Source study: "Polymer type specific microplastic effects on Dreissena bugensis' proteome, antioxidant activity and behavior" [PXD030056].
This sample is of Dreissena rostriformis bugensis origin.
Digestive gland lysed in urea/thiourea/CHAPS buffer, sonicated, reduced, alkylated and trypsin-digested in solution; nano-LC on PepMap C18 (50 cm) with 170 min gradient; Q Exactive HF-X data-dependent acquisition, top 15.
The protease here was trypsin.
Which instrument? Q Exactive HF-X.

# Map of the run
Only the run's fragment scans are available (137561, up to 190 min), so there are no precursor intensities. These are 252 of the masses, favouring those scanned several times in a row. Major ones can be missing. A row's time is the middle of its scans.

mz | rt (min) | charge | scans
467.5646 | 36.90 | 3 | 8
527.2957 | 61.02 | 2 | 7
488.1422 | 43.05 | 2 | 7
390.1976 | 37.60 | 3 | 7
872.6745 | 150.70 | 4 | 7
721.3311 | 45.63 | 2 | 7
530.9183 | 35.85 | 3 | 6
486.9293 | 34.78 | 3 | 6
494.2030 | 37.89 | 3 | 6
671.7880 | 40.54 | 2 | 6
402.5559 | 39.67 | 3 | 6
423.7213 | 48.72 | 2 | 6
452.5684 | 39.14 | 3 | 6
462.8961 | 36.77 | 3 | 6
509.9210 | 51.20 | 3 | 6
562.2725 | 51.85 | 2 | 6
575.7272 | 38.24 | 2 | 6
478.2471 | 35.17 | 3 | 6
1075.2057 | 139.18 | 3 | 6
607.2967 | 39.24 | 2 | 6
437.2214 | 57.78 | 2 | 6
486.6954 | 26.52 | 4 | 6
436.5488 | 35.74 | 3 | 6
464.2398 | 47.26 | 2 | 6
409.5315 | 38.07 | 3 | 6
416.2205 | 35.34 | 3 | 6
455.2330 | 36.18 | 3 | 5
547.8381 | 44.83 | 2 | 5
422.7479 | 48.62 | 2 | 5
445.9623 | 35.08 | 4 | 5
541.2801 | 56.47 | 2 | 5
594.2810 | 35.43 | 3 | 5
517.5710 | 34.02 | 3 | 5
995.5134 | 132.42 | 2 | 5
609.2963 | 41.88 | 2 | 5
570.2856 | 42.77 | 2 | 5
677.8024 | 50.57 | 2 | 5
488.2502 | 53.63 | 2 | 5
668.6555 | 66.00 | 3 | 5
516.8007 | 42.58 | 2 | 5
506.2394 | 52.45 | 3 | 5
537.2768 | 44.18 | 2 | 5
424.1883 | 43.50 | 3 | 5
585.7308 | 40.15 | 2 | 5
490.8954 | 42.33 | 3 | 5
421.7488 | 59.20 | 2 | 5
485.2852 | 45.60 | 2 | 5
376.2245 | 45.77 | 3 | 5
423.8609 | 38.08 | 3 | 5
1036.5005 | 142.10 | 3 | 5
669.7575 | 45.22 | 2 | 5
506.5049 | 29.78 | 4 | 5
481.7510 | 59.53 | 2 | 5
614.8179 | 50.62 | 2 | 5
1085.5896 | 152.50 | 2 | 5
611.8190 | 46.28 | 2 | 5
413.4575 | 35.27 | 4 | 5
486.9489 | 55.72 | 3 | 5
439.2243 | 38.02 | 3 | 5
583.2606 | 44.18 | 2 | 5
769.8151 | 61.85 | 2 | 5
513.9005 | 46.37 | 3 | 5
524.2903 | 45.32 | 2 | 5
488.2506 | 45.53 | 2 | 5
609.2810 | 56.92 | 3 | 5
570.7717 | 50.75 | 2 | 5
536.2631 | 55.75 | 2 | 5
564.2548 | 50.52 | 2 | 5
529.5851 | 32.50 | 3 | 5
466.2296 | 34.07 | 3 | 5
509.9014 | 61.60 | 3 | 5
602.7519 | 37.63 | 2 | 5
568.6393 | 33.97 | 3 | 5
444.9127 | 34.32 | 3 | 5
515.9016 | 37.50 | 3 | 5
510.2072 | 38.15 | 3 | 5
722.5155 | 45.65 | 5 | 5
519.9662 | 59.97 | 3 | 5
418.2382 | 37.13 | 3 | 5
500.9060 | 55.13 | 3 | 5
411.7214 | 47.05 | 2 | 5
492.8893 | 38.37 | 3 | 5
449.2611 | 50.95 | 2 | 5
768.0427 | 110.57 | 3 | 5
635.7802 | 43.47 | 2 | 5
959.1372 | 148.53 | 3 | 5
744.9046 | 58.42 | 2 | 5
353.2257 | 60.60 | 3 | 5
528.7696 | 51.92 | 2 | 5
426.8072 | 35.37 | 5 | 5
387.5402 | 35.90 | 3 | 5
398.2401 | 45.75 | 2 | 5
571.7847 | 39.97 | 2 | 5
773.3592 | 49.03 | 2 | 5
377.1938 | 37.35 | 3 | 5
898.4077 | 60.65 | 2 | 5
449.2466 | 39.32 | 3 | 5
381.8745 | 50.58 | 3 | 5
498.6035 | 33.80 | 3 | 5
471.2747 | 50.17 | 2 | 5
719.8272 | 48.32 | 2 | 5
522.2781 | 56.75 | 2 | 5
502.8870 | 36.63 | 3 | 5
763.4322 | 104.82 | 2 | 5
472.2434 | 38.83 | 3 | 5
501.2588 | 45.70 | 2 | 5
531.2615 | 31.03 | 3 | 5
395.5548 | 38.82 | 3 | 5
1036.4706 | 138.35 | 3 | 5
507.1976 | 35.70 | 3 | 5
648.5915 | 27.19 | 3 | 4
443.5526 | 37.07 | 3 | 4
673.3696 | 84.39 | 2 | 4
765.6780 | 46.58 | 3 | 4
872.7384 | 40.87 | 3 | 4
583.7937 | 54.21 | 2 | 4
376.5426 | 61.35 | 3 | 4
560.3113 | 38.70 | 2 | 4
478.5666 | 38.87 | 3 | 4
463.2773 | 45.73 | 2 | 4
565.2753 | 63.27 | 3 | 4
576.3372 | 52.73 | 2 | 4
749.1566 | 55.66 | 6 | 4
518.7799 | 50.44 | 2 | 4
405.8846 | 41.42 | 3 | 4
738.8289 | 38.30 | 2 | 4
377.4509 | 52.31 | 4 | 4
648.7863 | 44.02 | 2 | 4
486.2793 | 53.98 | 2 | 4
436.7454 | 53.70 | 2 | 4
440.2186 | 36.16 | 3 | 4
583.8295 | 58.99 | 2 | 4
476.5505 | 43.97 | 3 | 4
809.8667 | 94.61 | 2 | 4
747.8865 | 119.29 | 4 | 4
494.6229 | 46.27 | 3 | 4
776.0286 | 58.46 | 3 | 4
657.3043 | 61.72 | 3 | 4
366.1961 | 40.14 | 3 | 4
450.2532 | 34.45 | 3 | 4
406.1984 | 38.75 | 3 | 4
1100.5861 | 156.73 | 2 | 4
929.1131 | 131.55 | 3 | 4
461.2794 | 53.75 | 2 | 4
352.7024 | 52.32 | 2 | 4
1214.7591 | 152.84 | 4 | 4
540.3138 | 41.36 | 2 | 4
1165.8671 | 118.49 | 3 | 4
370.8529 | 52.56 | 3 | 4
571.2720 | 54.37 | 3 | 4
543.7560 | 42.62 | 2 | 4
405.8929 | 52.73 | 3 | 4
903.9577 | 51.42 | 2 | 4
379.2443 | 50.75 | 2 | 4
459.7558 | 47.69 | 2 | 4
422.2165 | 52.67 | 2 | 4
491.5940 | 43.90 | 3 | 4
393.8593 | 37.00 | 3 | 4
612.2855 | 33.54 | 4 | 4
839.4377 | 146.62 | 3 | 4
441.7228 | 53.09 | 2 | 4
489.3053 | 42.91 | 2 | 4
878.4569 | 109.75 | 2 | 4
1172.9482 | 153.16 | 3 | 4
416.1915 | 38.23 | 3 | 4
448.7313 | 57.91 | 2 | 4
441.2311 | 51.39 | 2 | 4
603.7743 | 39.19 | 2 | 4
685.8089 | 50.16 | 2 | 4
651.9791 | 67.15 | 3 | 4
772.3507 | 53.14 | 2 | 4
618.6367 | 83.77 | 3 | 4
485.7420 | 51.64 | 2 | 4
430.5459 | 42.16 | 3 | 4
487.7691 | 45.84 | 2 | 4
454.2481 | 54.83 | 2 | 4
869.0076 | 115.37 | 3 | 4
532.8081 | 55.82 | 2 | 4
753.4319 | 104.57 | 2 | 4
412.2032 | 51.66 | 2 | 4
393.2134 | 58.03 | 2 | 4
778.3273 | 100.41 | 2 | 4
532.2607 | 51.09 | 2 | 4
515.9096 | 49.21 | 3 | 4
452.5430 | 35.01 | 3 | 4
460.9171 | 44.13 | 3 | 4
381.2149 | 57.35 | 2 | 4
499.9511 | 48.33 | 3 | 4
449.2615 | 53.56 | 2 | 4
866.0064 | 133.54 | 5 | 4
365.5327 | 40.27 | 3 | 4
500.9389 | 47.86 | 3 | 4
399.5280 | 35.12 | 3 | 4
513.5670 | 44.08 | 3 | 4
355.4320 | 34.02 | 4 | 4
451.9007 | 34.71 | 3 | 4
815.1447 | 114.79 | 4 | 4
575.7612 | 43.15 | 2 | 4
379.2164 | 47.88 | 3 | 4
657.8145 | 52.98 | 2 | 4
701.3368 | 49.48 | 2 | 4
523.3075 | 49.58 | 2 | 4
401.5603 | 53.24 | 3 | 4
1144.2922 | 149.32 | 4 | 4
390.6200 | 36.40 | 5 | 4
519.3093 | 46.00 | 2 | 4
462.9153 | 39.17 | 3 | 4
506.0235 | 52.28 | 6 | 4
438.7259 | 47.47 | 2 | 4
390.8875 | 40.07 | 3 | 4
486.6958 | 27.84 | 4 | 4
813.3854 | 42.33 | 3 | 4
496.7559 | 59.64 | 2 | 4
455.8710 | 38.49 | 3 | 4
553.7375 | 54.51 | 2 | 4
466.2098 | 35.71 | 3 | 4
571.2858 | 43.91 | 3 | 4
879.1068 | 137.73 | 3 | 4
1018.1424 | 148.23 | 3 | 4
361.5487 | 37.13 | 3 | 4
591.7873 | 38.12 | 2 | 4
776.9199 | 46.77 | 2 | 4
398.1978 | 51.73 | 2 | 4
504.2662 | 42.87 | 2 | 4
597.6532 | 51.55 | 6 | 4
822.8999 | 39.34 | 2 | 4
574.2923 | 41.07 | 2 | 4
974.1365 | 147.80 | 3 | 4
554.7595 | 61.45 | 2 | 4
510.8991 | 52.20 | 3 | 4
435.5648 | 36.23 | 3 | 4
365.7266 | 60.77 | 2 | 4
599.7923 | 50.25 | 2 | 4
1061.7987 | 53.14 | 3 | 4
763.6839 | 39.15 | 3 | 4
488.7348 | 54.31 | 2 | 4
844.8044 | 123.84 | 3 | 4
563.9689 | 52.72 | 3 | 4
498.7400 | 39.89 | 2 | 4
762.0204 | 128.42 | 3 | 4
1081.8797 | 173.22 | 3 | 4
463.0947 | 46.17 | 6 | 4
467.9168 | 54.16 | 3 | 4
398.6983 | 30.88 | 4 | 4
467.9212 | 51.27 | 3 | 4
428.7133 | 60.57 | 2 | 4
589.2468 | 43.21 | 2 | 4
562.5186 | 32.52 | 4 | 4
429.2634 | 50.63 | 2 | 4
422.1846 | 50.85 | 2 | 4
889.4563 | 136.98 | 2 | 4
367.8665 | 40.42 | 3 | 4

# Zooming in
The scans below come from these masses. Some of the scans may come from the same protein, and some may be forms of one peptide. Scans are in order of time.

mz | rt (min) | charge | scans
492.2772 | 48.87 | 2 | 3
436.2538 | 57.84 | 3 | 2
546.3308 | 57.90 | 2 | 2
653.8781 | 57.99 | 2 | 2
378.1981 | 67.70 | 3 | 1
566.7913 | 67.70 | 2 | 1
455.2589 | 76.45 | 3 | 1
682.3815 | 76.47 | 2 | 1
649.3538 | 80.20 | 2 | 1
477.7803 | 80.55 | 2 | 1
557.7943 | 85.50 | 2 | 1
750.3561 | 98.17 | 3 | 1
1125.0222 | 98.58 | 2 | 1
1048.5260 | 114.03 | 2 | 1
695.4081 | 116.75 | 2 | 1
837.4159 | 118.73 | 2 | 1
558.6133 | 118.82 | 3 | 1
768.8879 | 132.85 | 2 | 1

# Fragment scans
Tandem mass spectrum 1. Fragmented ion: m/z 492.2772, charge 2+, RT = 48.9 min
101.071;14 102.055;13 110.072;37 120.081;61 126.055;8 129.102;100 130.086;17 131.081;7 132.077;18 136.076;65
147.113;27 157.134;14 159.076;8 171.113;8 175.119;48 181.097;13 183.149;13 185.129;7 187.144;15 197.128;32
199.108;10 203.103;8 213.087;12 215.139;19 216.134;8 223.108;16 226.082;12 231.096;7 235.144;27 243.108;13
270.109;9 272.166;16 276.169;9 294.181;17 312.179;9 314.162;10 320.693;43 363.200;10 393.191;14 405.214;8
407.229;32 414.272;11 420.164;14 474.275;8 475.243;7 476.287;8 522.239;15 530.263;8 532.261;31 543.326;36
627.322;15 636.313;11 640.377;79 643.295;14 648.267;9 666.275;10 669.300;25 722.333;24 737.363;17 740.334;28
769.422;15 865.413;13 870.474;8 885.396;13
Candidate: LTEPPTAVR [0.99]
From: Cytochrome P450 20A1 (DPMN_065810, A0A9D3YXV1, Dreissena polymorpha)
What each peak is:
640.377 → y6
175.119 → y1
320.693 → y6²⁺
543.326 → y5
197.128 → b2-H2O
215.139 → b2
272.166 → y5²⁺
769.422 → y7
187.144 → a2
102.055 → Imm-E
312.179 → y6-NH3²⁺
870.474 → y8

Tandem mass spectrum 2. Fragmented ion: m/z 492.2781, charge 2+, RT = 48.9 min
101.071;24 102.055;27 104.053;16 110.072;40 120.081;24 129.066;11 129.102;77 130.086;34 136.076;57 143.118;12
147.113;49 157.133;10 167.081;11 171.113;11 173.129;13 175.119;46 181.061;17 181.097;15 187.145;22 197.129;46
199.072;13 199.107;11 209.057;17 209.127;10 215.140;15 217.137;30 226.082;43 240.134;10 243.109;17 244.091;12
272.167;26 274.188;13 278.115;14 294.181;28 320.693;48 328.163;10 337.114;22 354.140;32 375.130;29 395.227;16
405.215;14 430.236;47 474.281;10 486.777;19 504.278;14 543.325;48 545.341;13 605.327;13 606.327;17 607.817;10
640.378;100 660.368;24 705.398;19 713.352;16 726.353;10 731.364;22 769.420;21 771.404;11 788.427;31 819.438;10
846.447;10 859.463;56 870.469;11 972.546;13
Same precursor as scan 1 and at about the same time. The peaks in common include that scan's b2, y1, y5, y5²⁺, y6, y6²⁺, y7 and y8.
Candidate: LTEPPTAVR [0.99]
From: Cytochrome P450 20A1 (DPMN_065810, A0A9D3YXV1, Dreissena polymorpha)
What each peak is:
640.378 → y6
543.325 → y5
320.693 → y6²⁺
197.129 → b2-H2O
175.119 → y1
102.055 → Imm-E
272.167 → y5²⁺
187.145 → a2
769.420 → y7
215.140 → b2
274.188 → y2
870.469 → y8
Probable second peptide in the scan: ENQMIAQDRLEK (3+, m/z 492.25): y1 147.113, b2 244.091, y4 545.341, y5 660.368, y6 788.427, y7 859.463, y8 972.546

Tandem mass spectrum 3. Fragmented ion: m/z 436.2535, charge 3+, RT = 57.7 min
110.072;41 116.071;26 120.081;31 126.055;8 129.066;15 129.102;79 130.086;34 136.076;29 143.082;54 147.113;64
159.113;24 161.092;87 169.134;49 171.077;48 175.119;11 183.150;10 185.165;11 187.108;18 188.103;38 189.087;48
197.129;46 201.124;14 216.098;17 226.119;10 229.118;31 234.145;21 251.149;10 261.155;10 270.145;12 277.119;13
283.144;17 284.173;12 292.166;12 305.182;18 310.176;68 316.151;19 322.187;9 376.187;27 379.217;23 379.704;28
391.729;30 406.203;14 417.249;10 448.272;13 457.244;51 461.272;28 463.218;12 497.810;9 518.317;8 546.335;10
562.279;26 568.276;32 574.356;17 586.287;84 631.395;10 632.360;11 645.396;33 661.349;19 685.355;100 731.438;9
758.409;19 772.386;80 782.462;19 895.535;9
Candidate: NTPVIHAIGVASK [0.99]
From: Cytochrome P450 20A1 (DPMN_065810, A0A9D3YXV1, Dreissena polymorpha)
What each peak is:
129.102 → y1-H2O
147.113 → y1
110.072 → Imm-H
188.103 → a2
130.086 → y1-NH3
645.396 → y7
391.729 → y8²⁺
461.272 → y5
234.145 → y2
305.182 → y3
574.356 → y6
216.098 → b2
448.272 → y9²⁺
631.395 → int PVIHAI
546.335 → y11²⁺
895.535 → y9
322.187 → int IHA
497.810 → y10²⁺

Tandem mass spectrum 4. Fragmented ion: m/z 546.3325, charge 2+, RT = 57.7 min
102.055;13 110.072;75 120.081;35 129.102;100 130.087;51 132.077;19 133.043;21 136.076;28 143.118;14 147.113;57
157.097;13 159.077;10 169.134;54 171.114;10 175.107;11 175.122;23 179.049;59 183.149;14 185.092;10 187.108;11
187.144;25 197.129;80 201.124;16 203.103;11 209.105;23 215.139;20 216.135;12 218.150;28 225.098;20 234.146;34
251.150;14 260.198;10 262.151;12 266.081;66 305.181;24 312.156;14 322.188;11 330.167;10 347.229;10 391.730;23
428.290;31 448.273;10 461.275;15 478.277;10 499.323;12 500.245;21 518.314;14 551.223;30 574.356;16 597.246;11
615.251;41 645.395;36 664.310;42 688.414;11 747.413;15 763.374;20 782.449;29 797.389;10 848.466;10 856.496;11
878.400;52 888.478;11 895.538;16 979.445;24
Compared with scan 3, this peptide measures about 215.09 Da lighter. Shared peaks include scan 3's y2, y3, y5, y6, y7, y8²⁺, y9 and y9²⁺.
Candidate: PVIHAIGVASK [0.99]
From: Cytochrome P450 20A1 (DPMN_065810, A0A9D3YXV1, Dreissena polymorpha)
What each peak is:
129.102 → y1-H2O
197.129 → b2
110.072 → Imm-H
147.113 → y1
169.134 → a2
130.087 → y1-NH3
645.395 → y7
234.146 → y2
782.449 → y8
305.181 → y3
391.730 → y8²⁺
895.538 → y9
574.356 → y6
461.275 → y5
518.314 → b5
216.135 → y2-H2O
322.188 → int IHA
688.414 → b7
448.273 → y9²⁺

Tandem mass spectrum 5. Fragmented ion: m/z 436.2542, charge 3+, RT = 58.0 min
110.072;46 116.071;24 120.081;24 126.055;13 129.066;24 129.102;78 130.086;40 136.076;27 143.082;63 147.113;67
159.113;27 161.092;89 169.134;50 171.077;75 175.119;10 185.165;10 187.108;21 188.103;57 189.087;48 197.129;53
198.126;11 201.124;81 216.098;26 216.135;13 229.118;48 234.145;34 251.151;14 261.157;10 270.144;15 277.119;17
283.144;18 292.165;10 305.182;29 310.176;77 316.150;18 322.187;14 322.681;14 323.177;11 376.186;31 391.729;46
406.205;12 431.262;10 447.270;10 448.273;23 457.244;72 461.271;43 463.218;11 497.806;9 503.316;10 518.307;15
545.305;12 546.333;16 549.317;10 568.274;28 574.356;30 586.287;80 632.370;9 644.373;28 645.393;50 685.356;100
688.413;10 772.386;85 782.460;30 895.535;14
The same precursor as scan 3 and at about the same time. Shared peaks include that scan's y5, y6, y7, y8²⁺, y9, y9²⁺, y10²⁺ and y11²⁺.
Candidate: NTPVIHAIGVASK [0.99]
From: Cytochrome P450 20A1 (DPMN_065810, A0A9D3YXV1, Dreissena polymorpha)
What each peak is:
129.102 → y1-H2O
147.113 → y1
188.103 → a2
645.393 → y7
391.729 → y8²⁺
110.072 → Imm-H
461.271 → y5
130.086 → y1-NH3
234.145 → y2
782.460 → y8
574.356 → y6
305.182 → y3
216.098 → b2
448.273 → y9²⁺
546.333 → y11²⁺
518.307 → int PVIHA
322.681 → b6-H2O²⁺
322.187 → int IHA
895.535 → y9
216.135 → y2-H2O
447.270 → int PVIH
497.806 → y10²⁺

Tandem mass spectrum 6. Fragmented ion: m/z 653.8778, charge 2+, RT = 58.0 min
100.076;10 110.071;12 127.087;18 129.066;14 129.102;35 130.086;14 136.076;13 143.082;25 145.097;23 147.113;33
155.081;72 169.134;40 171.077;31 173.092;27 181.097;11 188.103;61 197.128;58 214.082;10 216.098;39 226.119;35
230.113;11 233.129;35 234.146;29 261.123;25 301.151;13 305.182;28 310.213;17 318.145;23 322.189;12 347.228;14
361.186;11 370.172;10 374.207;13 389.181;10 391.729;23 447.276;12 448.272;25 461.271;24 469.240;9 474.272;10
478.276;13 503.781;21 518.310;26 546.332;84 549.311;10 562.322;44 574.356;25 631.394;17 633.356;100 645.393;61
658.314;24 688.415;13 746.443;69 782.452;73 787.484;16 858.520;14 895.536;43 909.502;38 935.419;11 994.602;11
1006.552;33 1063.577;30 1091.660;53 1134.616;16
The same neutral mass as scan 5, at another charge and at about the same time. The peaks in common include that scan's y5, y6, y7, y8, y8²⁺, y9, y9²⁺ and y11²⁺.
Candidate: NTPVIHAIGVASK [0.99]
From: Cytochrome P450 20A1 (DPMN_065810, A0A9D3YXV1, Dreissena polymorpha)
What each peak is:
546.332 → y11²⁺
782.452 → y8
645.393 → y7
188.103 → a2
1091.660 → y11
895.536 → y9
216.098 → b2
129.102 → y1-H2O
147.113 → y1
234.146 → y2
305.182 → y3
518.310 → int PVIHA
448.272 → y9²⁺
574.356 → y6
461.271 → y5
391.729 → y8²⁺
631.394 → int PVIHAI
310.213 → int PVI
130.086 → y1-NH3
322.189 → int IHA
110.071 → Imm-H
994.602 → y10
Probable second peptide in the scan: ATAGPYIASQTVK (2+, m/z 653.85): b2 173.092, b4 301.151, y3 347.228, y5 562.322, y6 633.356, y7 746.443, y8 909.502, y9 1006.552, y10 1063.577, y11 1134.616

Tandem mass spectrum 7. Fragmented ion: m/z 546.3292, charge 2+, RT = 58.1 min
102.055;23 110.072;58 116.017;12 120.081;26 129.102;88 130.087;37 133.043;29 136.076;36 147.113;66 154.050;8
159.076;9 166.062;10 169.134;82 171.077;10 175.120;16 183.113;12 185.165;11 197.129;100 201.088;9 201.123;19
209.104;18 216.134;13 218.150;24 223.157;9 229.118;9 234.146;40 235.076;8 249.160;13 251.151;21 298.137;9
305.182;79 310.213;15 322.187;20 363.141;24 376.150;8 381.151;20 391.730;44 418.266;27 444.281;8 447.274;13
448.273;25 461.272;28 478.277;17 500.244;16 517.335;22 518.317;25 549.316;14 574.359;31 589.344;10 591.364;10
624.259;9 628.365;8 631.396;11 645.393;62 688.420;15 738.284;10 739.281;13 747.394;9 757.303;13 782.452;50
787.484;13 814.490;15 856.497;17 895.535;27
Same precursor as scan 4 and at about the same time. Shared peaks include that scan's y3, y5, y6, y7, y8, y8²⁺, y9 and y9²⁺.
Candidate: PVIHAIGVASK [0.99]
From: Cytochrome P450 20A1 (DPMN_065810, A0A9D3YXV1, Dreissena polymorpha)
What each peak is:
197.129 → b2
129.102 → y1-H2O
169.134 → a2
305.182 → y3
147.113 → y1
645.393 → y7
110.072 → Imm-H
782.452 → y8
391.730 → y8²⁺
234.146 → y2
130.087 → y1-NH3
574.359 → y6
461.272 → y5
895.535 → y9
448.273 → y9²⁺
518.317 → b5
251.151 → int IH
322.187 → int IHA
209.104 → int HA
310.213 → b3
688.420 → b7
216.134 → y2-H2O
787.484 → b8
447.274 → b4
631.396 → b6
223.157 → int IH-CO
159.076 → int AS
628.365 → y7-NH3

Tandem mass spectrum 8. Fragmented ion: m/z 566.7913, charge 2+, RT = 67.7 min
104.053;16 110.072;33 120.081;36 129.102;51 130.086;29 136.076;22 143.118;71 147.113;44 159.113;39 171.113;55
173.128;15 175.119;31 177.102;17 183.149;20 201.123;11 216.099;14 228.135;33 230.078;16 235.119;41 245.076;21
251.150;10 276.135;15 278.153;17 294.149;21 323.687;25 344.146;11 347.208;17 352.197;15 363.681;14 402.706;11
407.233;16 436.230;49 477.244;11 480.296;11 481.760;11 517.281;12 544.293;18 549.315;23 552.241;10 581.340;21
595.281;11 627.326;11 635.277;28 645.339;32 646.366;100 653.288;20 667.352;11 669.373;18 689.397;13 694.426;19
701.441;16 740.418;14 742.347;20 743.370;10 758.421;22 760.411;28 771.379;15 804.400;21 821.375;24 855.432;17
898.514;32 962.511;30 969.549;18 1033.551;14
Candidate: AGSLHEFLMK [0.99]
From: Cytochrome P450 20A1 (DPMN_065810, A0A9D3YXV1, Dreissena polymorpha)
What each peak is:
129.102 → y1-H2O
147.113 → y1
120.081 → Imm-F
110.072 → Imm-H
130.086 → y1-NH3
804.400 → y6
742.347 → b7
855.432 → b8
278.153 → y2
104.053 → Imm-M
216.099 → b3
667.352 → y5
595.281 → b6
402.706 → y6²⁺
Probable second peptide in the scan: VAGFLTHLM[+15.9949]K (2+, m/z 566.81): b2 171.113, b3 228.135, y2 294.149, y3 407.233, y4 544.293, y5 645.339, y6 758.421, y8 962.511, y9 1033.551

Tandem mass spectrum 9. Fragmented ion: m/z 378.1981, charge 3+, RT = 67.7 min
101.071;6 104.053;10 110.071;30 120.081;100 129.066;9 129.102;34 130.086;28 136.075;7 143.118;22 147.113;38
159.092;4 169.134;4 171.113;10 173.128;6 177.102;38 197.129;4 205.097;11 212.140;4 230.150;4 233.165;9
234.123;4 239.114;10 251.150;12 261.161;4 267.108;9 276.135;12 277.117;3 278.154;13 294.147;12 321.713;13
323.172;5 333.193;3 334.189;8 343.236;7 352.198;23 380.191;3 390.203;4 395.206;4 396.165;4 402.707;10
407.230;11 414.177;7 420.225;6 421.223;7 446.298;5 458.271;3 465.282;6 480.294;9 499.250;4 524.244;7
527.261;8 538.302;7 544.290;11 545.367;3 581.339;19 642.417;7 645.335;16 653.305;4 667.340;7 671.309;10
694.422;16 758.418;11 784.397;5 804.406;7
The same neutral mass as scan 8, at another charge and at about the same time. Shared peaks include that scan's y1, y2, y5, y6 and y6²⁺.
Candidate: AGSLHEFLMK [0.99]
From: Cytochrome P450 20A1 (DPMN_065810, A0A9D3YXV1, Dreissena polymorpha)
What each peak is:
120.081 → Imm-F
147.113 → y1
129.102 → y1-H2O
110.071 → Imm-H
130.086 → y1-NH3
278.154 → y2
104.053 → Imm-M
402.707 → y6²⁺
129.066 → b2
527.261 → int LHEF
804.406 → y6
667.340 → y5
538.302 → y4
414.177 → int HEF
101.071 → a2
390.203 → int EFL
396.165 → int HEF-H2O
395.206 → int GSLH
380.191 → int LHE
Probable second peptide in the scan: VAGFLTHLM[+15.9949]K (3+, m/z 378.21): b2 171.113, y2 294.147, y3 407.230, y4 544.290, y5 645.335, y6 758.418

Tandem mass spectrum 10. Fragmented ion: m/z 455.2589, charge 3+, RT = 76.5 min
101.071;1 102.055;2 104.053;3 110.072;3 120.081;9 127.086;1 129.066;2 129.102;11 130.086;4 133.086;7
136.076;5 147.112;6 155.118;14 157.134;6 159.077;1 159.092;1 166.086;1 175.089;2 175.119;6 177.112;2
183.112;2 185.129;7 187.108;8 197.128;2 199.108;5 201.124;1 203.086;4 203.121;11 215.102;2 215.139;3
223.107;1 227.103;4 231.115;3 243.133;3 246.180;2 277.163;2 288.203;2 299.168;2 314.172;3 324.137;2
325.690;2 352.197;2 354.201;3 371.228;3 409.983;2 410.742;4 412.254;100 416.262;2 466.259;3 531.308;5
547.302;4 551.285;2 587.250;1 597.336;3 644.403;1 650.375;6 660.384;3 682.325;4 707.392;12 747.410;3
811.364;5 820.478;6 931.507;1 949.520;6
Candidate: VMALELGPHQIR [0.90]
From: Ketoreductase domain-containing protein (DPMN_026011, A0A9D4LRR3, Dreissena polymorpha)
What each peak is:
707.392 → y6
203.121 → a2
820.478 → y7
949.520 → y8
175.119 → y1
650.375 → y5
410.742 → y7²⁺
314.172 → int ALE
110.072 → Imm-H
104.053 → Imm-M
466.259 → y8-H2O²⁺
231.115 → b2
354.201 → y6²⁺
288.203 → y2
325.690 → y5²⁺
102.055 → Imm-E
416.262 → y3
277.163 → y4²⁺
101.071 → Imm-Q
931.507 → y8-H2O

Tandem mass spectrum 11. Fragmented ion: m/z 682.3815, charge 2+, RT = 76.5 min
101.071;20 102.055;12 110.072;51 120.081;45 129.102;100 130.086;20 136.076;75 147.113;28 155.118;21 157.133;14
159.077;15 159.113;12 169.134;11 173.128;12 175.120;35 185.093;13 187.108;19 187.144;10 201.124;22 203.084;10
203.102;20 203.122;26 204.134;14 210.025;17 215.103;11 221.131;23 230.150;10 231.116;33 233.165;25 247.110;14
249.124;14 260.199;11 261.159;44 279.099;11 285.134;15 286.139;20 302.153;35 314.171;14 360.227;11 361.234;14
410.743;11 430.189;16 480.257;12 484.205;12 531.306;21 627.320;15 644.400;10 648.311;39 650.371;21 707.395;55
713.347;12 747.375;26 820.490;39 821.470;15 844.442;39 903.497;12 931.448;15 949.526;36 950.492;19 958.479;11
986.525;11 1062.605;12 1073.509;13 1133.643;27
Same neutral mass as scan 10, at another charge and at about the same time. Shared peaks include scan 10's b2, y1, y5, y6, y7, y7²⁺ and y8.
Candidate: VMALELGPHQIR [0.99]
From: Ketoreductase domain-containing protein (DPMN_026011, A0A9D4LRR3, Dreissena polymorpha)
What each peak is:
707.395 → y6
110.072 → Imm-H
820.490 → y7
949.526 → y8
175.120 → y1
302.153 → b3
231.116 → b2
1133.643 → y10
203.122 → a2
650.371 → y5
101.071 → Imm-Q
314.171 → int ALE
102.055 → Imm-E
1062.605 → y9
410.743 → y7²⁺

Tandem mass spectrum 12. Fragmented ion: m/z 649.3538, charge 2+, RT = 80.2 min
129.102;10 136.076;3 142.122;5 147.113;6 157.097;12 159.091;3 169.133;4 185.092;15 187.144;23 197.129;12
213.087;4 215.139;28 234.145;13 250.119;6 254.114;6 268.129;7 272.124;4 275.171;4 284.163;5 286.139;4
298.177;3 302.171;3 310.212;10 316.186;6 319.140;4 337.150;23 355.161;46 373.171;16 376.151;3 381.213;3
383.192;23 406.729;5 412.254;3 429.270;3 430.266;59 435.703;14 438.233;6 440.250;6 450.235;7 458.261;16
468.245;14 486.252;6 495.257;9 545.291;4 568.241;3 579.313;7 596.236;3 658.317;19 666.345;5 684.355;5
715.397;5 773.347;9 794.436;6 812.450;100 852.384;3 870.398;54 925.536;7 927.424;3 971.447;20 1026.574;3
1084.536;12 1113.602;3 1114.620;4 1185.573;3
Candidate: SPSTIPGLDPVSK [0.99]
From: Cytochrome P450 20A1 (DPMN_065810, A0A9D3YXV1, Dreissena polymorpha)
What each peak is:
812.450 → y8
430.266 → y4
355.161 → b4-H2O
383.192 → int PGLD
373.171 → b4
458.261 → a5
185.092 → b2
468.245 → b5-H2O
234.145 → y2
197.129 → int PV
157.097 → a2
129.102 → y1-H2O
925.536 → y9
268.129 → int PST-H2O
579.313 → int PGLDPV
486.252 → b5
254.114 → b3-H2O
794.436 → y8-H2O
147.113 → y1
316.186 → y3-NH3
406.729 → y8²⁺
715.397 → y7
545.291 → y5
213.087 → int DP
169.133 → int PV-CO
272.124 → b3
286.139 → int PST
1026.574 → y10
412.254 → y4-H2O
302.171 → int STI
Probable second peptide in the scan: LTITPDYGYGAK (2+, m/z 649.83): b2 215.139, y3 275.171, b4 429.270, y4 438.233, y5 495.257, y6 658.317, y7 773.347, y8 870.398, y9 971.447, y10 1084.536, y11 1185.573

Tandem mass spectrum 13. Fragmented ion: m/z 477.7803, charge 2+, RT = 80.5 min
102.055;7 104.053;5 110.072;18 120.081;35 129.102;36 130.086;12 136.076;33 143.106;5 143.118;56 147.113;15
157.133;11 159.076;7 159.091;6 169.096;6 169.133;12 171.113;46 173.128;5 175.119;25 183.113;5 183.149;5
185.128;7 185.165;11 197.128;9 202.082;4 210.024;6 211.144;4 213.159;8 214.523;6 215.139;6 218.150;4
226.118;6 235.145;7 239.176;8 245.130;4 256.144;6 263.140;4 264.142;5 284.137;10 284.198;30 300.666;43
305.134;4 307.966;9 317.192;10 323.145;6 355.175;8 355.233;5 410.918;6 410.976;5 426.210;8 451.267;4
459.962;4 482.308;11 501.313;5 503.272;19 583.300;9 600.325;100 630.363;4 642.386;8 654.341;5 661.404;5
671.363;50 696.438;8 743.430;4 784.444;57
Candidate: AVIAPWAAR [0.99]
From: Cytochrome P450 20A1 (DPMN_065810, A0A9D3YXV1, Dreissena polymorpha)
What each peak is:
600.325 → y5
784.444 → y7
143.118 → a2
671.363 → y6
171.113 → b2
300.666 → y5²⁺
284.198 → b3
175.119 → y1
503.272 → y4
185.165 → int VI-CO
157.133 → int IA-CO
317.192 → y3
284.137 → int PW
583.300 → y5-NH3
213.159 → int VI
426.210 → int APWA
355.175 → int APW
185.128 → int IA
159.091 → Imm-W
169.096 → int AP
256.144 → int PW-CO
355.233 → b4
654.341 → y6-NH3

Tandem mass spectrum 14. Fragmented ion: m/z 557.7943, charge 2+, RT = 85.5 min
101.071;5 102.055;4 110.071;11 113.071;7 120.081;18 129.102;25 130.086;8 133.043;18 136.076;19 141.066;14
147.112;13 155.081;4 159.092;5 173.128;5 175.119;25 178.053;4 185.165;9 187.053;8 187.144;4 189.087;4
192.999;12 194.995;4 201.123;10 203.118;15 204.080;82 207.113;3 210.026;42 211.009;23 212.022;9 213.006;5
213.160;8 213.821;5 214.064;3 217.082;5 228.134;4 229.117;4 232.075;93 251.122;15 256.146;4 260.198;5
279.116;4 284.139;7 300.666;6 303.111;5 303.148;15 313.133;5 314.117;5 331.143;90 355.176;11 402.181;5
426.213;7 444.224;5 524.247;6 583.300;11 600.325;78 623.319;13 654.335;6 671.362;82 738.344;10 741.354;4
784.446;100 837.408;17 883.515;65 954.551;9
Relative to scan 13, the neutral mass is about 160.03 Da heavier. The peaks in common include that scan's y1, y5, y5²⁺, y6 and y7. Shifted by that mass: scan 13's b2 to 331.143 (b3 here), b3 to 444.224 (b4 here).
Candidate: C[+57.0215]AVIAPWAAR [0.99]
From: Cytochrome P450 20A1 (DPMN_065810, A0A9D3YXV1, Dreissena polymorpha)
What each peak is:
784.446 → y7
232.075 → b2
331.143 → b3
671.362 → y6
204.080 → a2
600.325 → y5
883.515 → y8
175.119 → y1
133.043 → a1
303.148 → a3
583.300 → y5-NH3
355.176 → int APW
954.551 → y9
185.165 → int VI-CO
213.160 → int VI
426.213 → b4-H2O
284.139 → int PW
300.666 → y5²⁺
654.335 → y6-NH3
159.092 → Imm-W
444.224 → b4
313.133 → b3-H2O
256.146 → int PW-CO
214.064 → b2-H2O

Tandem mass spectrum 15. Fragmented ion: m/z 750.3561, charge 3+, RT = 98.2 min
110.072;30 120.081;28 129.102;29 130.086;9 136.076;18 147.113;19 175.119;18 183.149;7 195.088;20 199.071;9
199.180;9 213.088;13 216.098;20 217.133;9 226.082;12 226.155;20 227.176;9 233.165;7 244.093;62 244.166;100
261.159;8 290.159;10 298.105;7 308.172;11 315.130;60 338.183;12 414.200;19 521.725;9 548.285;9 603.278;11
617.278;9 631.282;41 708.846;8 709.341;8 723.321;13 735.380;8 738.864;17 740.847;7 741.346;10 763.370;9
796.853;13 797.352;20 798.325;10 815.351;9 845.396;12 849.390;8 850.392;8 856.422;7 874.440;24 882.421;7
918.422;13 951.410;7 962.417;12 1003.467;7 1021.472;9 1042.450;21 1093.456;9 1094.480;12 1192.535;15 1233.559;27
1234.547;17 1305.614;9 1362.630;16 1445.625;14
Candidate: NEAVFPDPDKFDPDRFDPK [0.90]
From: Cytochrome P450 20A1 (DPMN_065810, A0A9D3YXV1, Dreissena polymorpha)
What each peak is:
244.166 → y2
244.093 → b2
315.130 → b3
631.282 → int PDRFD
129.102 → y1-H2O
120.081 → Imm-F
874.440 → y7
226.155 → y2-H2O
216.098 → a2
414.200 → b4
147.113 → y1
738.864 → y12²⁺
1362.630 → y11-NH3
213.088 → int PD
918.422 → y15²⁺
226.082 → b2-H2O
603.278 → int PDKFD
130.086 → y1-NH3
298.105 → b3-NH3
856.422 → y7-H2O

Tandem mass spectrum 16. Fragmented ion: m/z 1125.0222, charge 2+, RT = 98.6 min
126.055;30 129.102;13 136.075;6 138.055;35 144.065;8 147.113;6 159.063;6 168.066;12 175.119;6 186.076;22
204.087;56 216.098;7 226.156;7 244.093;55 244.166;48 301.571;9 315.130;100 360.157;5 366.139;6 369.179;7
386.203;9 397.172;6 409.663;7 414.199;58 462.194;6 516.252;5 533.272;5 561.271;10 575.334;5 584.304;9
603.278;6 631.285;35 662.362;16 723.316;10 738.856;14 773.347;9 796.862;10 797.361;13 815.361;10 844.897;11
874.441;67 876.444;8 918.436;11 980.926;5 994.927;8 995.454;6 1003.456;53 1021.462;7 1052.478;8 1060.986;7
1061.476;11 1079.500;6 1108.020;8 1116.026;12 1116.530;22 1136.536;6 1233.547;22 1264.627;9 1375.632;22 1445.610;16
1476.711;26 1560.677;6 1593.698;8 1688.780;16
Same neutral mass as scan 15, at another charge and at about the same time. Shared peaks include scan 15's b2, b3, b4, y1, y2, y7, y12²⁺ and y15²⁺.
Candidate: NEAVFPDPDKFDPDRFDPK [0.90]
From: Cytochrome P450 20A1 (DPMN_065810, A0A9D3YXV1, Dreissena polymorpha)
What each peak is:
315.130 → b3
874.441 → y7
414.199 → b4
244.093 → b2
1003.456 → b17²⁺
244.166 → y2
631.285 → int PDRFD
1476.711 → y12
1375.632 → b12
1116.530 → prec-NH3²⁺
1688.780 → y14
662.362 → y5
738.856 → y12²⁺
129.102 → y1-H2O
1116.026 → prec-H2O²⁺
918.436 → y15²⁺
844.897 → y14²⁺
561.271 → b5
1264.627 → y10
386.203 → a4
773.347 → b7
994.927 → b17-NH3²⁺
216.098 → a2
226.156 → y2-H2O
603.278 → int PDKFD
397.172 → b4-NH3
147.113 → y1
1136.536 → y9
360.157 → int FPD
533.272 → a5

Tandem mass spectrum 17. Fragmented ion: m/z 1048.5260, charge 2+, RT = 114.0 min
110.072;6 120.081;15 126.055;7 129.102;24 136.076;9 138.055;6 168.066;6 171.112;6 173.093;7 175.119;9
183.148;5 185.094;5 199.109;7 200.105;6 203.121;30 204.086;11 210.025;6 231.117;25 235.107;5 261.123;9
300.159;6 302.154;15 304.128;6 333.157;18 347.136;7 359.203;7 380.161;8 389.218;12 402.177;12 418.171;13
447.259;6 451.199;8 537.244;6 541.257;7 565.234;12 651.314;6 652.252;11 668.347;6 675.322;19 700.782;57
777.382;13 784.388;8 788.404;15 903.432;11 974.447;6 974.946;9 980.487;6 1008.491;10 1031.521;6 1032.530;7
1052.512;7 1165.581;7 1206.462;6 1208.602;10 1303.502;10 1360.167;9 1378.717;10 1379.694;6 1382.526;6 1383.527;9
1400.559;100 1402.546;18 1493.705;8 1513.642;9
Candidate: no reliable match

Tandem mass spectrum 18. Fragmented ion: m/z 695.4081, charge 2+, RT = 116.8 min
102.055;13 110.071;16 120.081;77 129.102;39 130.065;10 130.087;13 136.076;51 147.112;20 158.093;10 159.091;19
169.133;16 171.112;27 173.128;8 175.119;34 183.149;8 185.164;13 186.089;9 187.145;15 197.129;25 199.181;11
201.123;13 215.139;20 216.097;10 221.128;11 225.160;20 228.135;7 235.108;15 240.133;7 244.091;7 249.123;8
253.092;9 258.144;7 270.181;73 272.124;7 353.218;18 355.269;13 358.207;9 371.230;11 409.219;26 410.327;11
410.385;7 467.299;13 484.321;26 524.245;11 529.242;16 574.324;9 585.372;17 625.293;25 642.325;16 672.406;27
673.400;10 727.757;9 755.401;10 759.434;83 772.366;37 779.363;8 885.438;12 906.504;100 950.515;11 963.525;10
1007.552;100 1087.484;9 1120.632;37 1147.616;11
Candidate: IGVITFSSTPVLR [0.99]
From: VWFA domain-containing protein (DPMN_103813, A0A9D4K2S5, Dreissena polymorpha)
What each peak is:
906.504 → b9
1007.552 → y9
759.434 → y7
120.081 → Imm-F
270.181 → b3
1120.632 → y10
175.119 → y1
171.112 → b2
672.406 → y6
484.321 → b5
197.129 → int PV
215.139 → int IT
585.372 → y5
169.133 → int PV-CO
235.108 → int FS
187.145 → int IT-CO
467.299 → y4-NH3
371.230 → int GVIT
221.128 → int TF-CO
158.093 → y1-NH3
249.123 → int TF

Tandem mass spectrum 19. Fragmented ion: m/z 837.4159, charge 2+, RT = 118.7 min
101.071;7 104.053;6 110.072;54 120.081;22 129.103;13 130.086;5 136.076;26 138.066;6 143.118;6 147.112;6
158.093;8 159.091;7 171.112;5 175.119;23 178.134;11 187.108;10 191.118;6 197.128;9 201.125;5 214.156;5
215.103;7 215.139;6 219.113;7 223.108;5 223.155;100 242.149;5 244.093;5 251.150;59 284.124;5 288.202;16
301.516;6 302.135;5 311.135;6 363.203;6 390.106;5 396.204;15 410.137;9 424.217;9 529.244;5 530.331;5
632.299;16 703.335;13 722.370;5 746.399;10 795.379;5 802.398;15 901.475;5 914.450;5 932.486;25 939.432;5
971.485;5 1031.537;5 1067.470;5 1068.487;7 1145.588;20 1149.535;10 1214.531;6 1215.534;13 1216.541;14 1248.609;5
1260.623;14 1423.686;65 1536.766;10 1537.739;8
Candidate: HIYDNVWSELELR [0.99]
From: Cytochrome P450 20A1 (DPMN_065810, A0A9D3YXV1, Dreissena polymorpha)
What each peak is:
223.155 → a2
1423.686 → y11
251.150 → b2
110.072 → Imm-H
136.076 → Imm-Y
932.486 → y7
175.119 → y1
1145.588 → y9
288.202 → y2
396.204 → b3-H2O
1260.623 → y10
703.335 → y11-H2O²⁺
746.399 → y6
1536.766 → y12
158.093 → y1-NH3
159.091 → Imm-W
529.244 → b4
1031.537 → y8
530.331 → y4

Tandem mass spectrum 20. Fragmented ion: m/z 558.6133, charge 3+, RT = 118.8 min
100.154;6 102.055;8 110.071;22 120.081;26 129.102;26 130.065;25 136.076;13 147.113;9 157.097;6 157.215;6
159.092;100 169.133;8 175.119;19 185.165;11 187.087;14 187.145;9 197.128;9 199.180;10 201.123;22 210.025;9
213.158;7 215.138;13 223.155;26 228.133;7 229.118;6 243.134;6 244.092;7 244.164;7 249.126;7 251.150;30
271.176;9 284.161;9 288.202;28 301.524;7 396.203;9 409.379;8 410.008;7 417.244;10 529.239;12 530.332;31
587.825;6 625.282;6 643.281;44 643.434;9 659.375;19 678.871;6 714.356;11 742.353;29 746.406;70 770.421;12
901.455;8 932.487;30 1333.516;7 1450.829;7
Same neutral mass as scan 19, in a different charge state and at about the same time. Shared peaks include scan 19's b2, b4, y1, y2, y4, y6 and y7.
Candidate: HIYDNVWSELELR [0.99]
From: Cytochrome P450 20A1 (DPMN_065810, A0A9D3YXV1, Dreissena polymorpha)
What each peak is:
159.092 → Imm-W
746.406 → y6
643.281 → b5
530.332 → y4
932.487 → y7
251.150 → b2
742.353 → b6
288.202 → y2
223.155 → a2
110.071 → Imm-H
659.375 → y5
175.119 → y1
136.076 → Imm-Y
215.138 → int EL-CO
529.239 → b4
714.356 → a6
417.244 → y3
396.203 → b3-H2O
271.176 → y2-NH3
102.055 → Imm-E
625.282 → b5-H2O
243.134 → int EL

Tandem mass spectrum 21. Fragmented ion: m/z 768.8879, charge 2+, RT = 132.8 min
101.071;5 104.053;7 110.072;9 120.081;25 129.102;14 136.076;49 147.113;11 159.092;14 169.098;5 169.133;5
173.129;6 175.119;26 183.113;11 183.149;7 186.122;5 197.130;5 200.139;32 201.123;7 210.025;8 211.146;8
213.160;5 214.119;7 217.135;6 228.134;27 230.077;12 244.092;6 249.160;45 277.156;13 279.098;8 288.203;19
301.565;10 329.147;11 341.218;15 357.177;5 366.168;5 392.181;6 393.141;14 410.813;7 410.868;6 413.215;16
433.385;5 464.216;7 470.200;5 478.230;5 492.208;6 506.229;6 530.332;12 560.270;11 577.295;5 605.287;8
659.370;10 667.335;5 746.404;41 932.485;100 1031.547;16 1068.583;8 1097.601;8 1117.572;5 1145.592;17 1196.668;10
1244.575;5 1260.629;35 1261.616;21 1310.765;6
Against scan 19, the neutral mass is about 137.06 Da lighter. Shared peaks include that scan's y1, y2, y4, y6, y7, y8, y9 and y10. Shifted by that mass: that scan's b4 to 392.181 (b3 here).
Candidate: IYDNVWSELELR [0.99]
From: Cytochrome P450 20A1 (DPMN_065810, A0A9D3YXV1, Dreissena polymorpha)
What each peak is:
932.485 → y7
136.076 → Imm-Y
249.160 → a2
746.404 → y6
1260.629 → y10
175.119 → y1
288.203 → y2
1145.592 → y9
1031.547 → y8
159.092 → Imm-W
393.141 → int YDN
277.156 → b2
530.332 → y4
230.077 → int DN
329.147 → int DNV
659.370 → y5
279.098 → int YD
605.287 → b5
214.119 → int NV
492.208 → int YDNV
506.229 → b4
392.181 → b3
577.295 → a5
186.122 → int NV-CO
478.230 → a4

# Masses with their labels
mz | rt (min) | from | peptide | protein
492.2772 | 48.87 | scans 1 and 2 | LTEPPTAVR | Cytochrome P450 20A1 (A0A9D3YXV1)
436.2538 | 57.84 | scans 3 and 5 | NTPVIHAIGVASK | Cytochrome P450 20A1 (A0A9D3YXV1)
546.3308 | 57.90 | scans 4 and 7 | PVIHAIGVASK | Cytochrome P450 20A1 (A0A9D3YXV1)
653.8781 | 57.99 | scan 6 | NTPVIHAIGVASK | Cytochrome P450 20A1 (A0A9D3YXV1)
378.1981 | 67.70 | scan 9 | AGSLHEFLMK | Cytochrome P450 20A1 (A0A9D3YXV1)
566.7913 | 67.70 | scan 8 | AGSLHEFLMK | Cytochrome P450 20A1 (A0A9D3YXV1)
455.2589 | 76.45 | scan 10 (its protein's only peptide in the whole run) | VMALELGPHQIR | Ketoreductase domain-containing protein (A0A9D4LRR3) (rests on one peptide)
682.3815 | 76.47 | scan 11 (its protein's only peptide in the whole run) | VMALELGPHQIR | Ketoreductase domain-containing protein (A0A9D4LRR3) (rests on one peptide)
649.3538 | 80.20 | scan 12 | SPSTIPGLDPVSK | Cytochrome P450 20A1 (A0A9D3YXV1)
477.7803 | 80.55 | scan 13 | AVIAPWAAR | Cytochrome P450 20A1 (A0A9D3YXV1)
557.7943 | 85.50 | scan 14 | C[+57.0215]AVIAPWAAR | Cytochrome P450 20A1 (A0A9D3YXV1)
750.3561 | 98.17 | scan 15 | NEAVFPDPDKFDPDRFDPK | Cytochrome P450 20A1 (A0A9D3YXV1)
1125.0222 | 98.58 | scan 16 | NEAVFPDPDKFDPDRFDPK | Cytochrome P450 20A1 (A0A9D3YXV1)
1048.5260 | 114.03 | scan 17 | not assigned | -
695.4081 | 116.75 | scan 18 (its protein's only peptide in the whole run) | IGVITFSSTPVLR | VWFA domain-containing protein (A0A9D4K2S5) (rests on one peptide)
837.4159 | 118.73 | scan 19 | HIYDNVWSELELR | Cytochrome P450 20A1 (A0A9D3YXV1)
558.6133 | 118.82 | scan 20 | HIYDNVWSELELR | Cytochrome P450 20A1 (A0A9D3YXV1)
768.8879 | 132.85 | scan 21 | IYDNVWSELELR | Cytochrome P450 20A1 (A0A9D3YXV1)

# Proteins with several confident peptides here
- Scans 1, 2, 3, 4, 5, 6, 7, 8, 9, 12, 13, 14, 15, 16, 19, 20 and 21: 10 peptides of Cytochrome P450 20A1 (DPMN_065810, A0A9D3YXV1, Dreissena polymorpha). These scans cover residues 28-40, 51-60, 198-219, 336-345 and 361-392 of its 712 residues.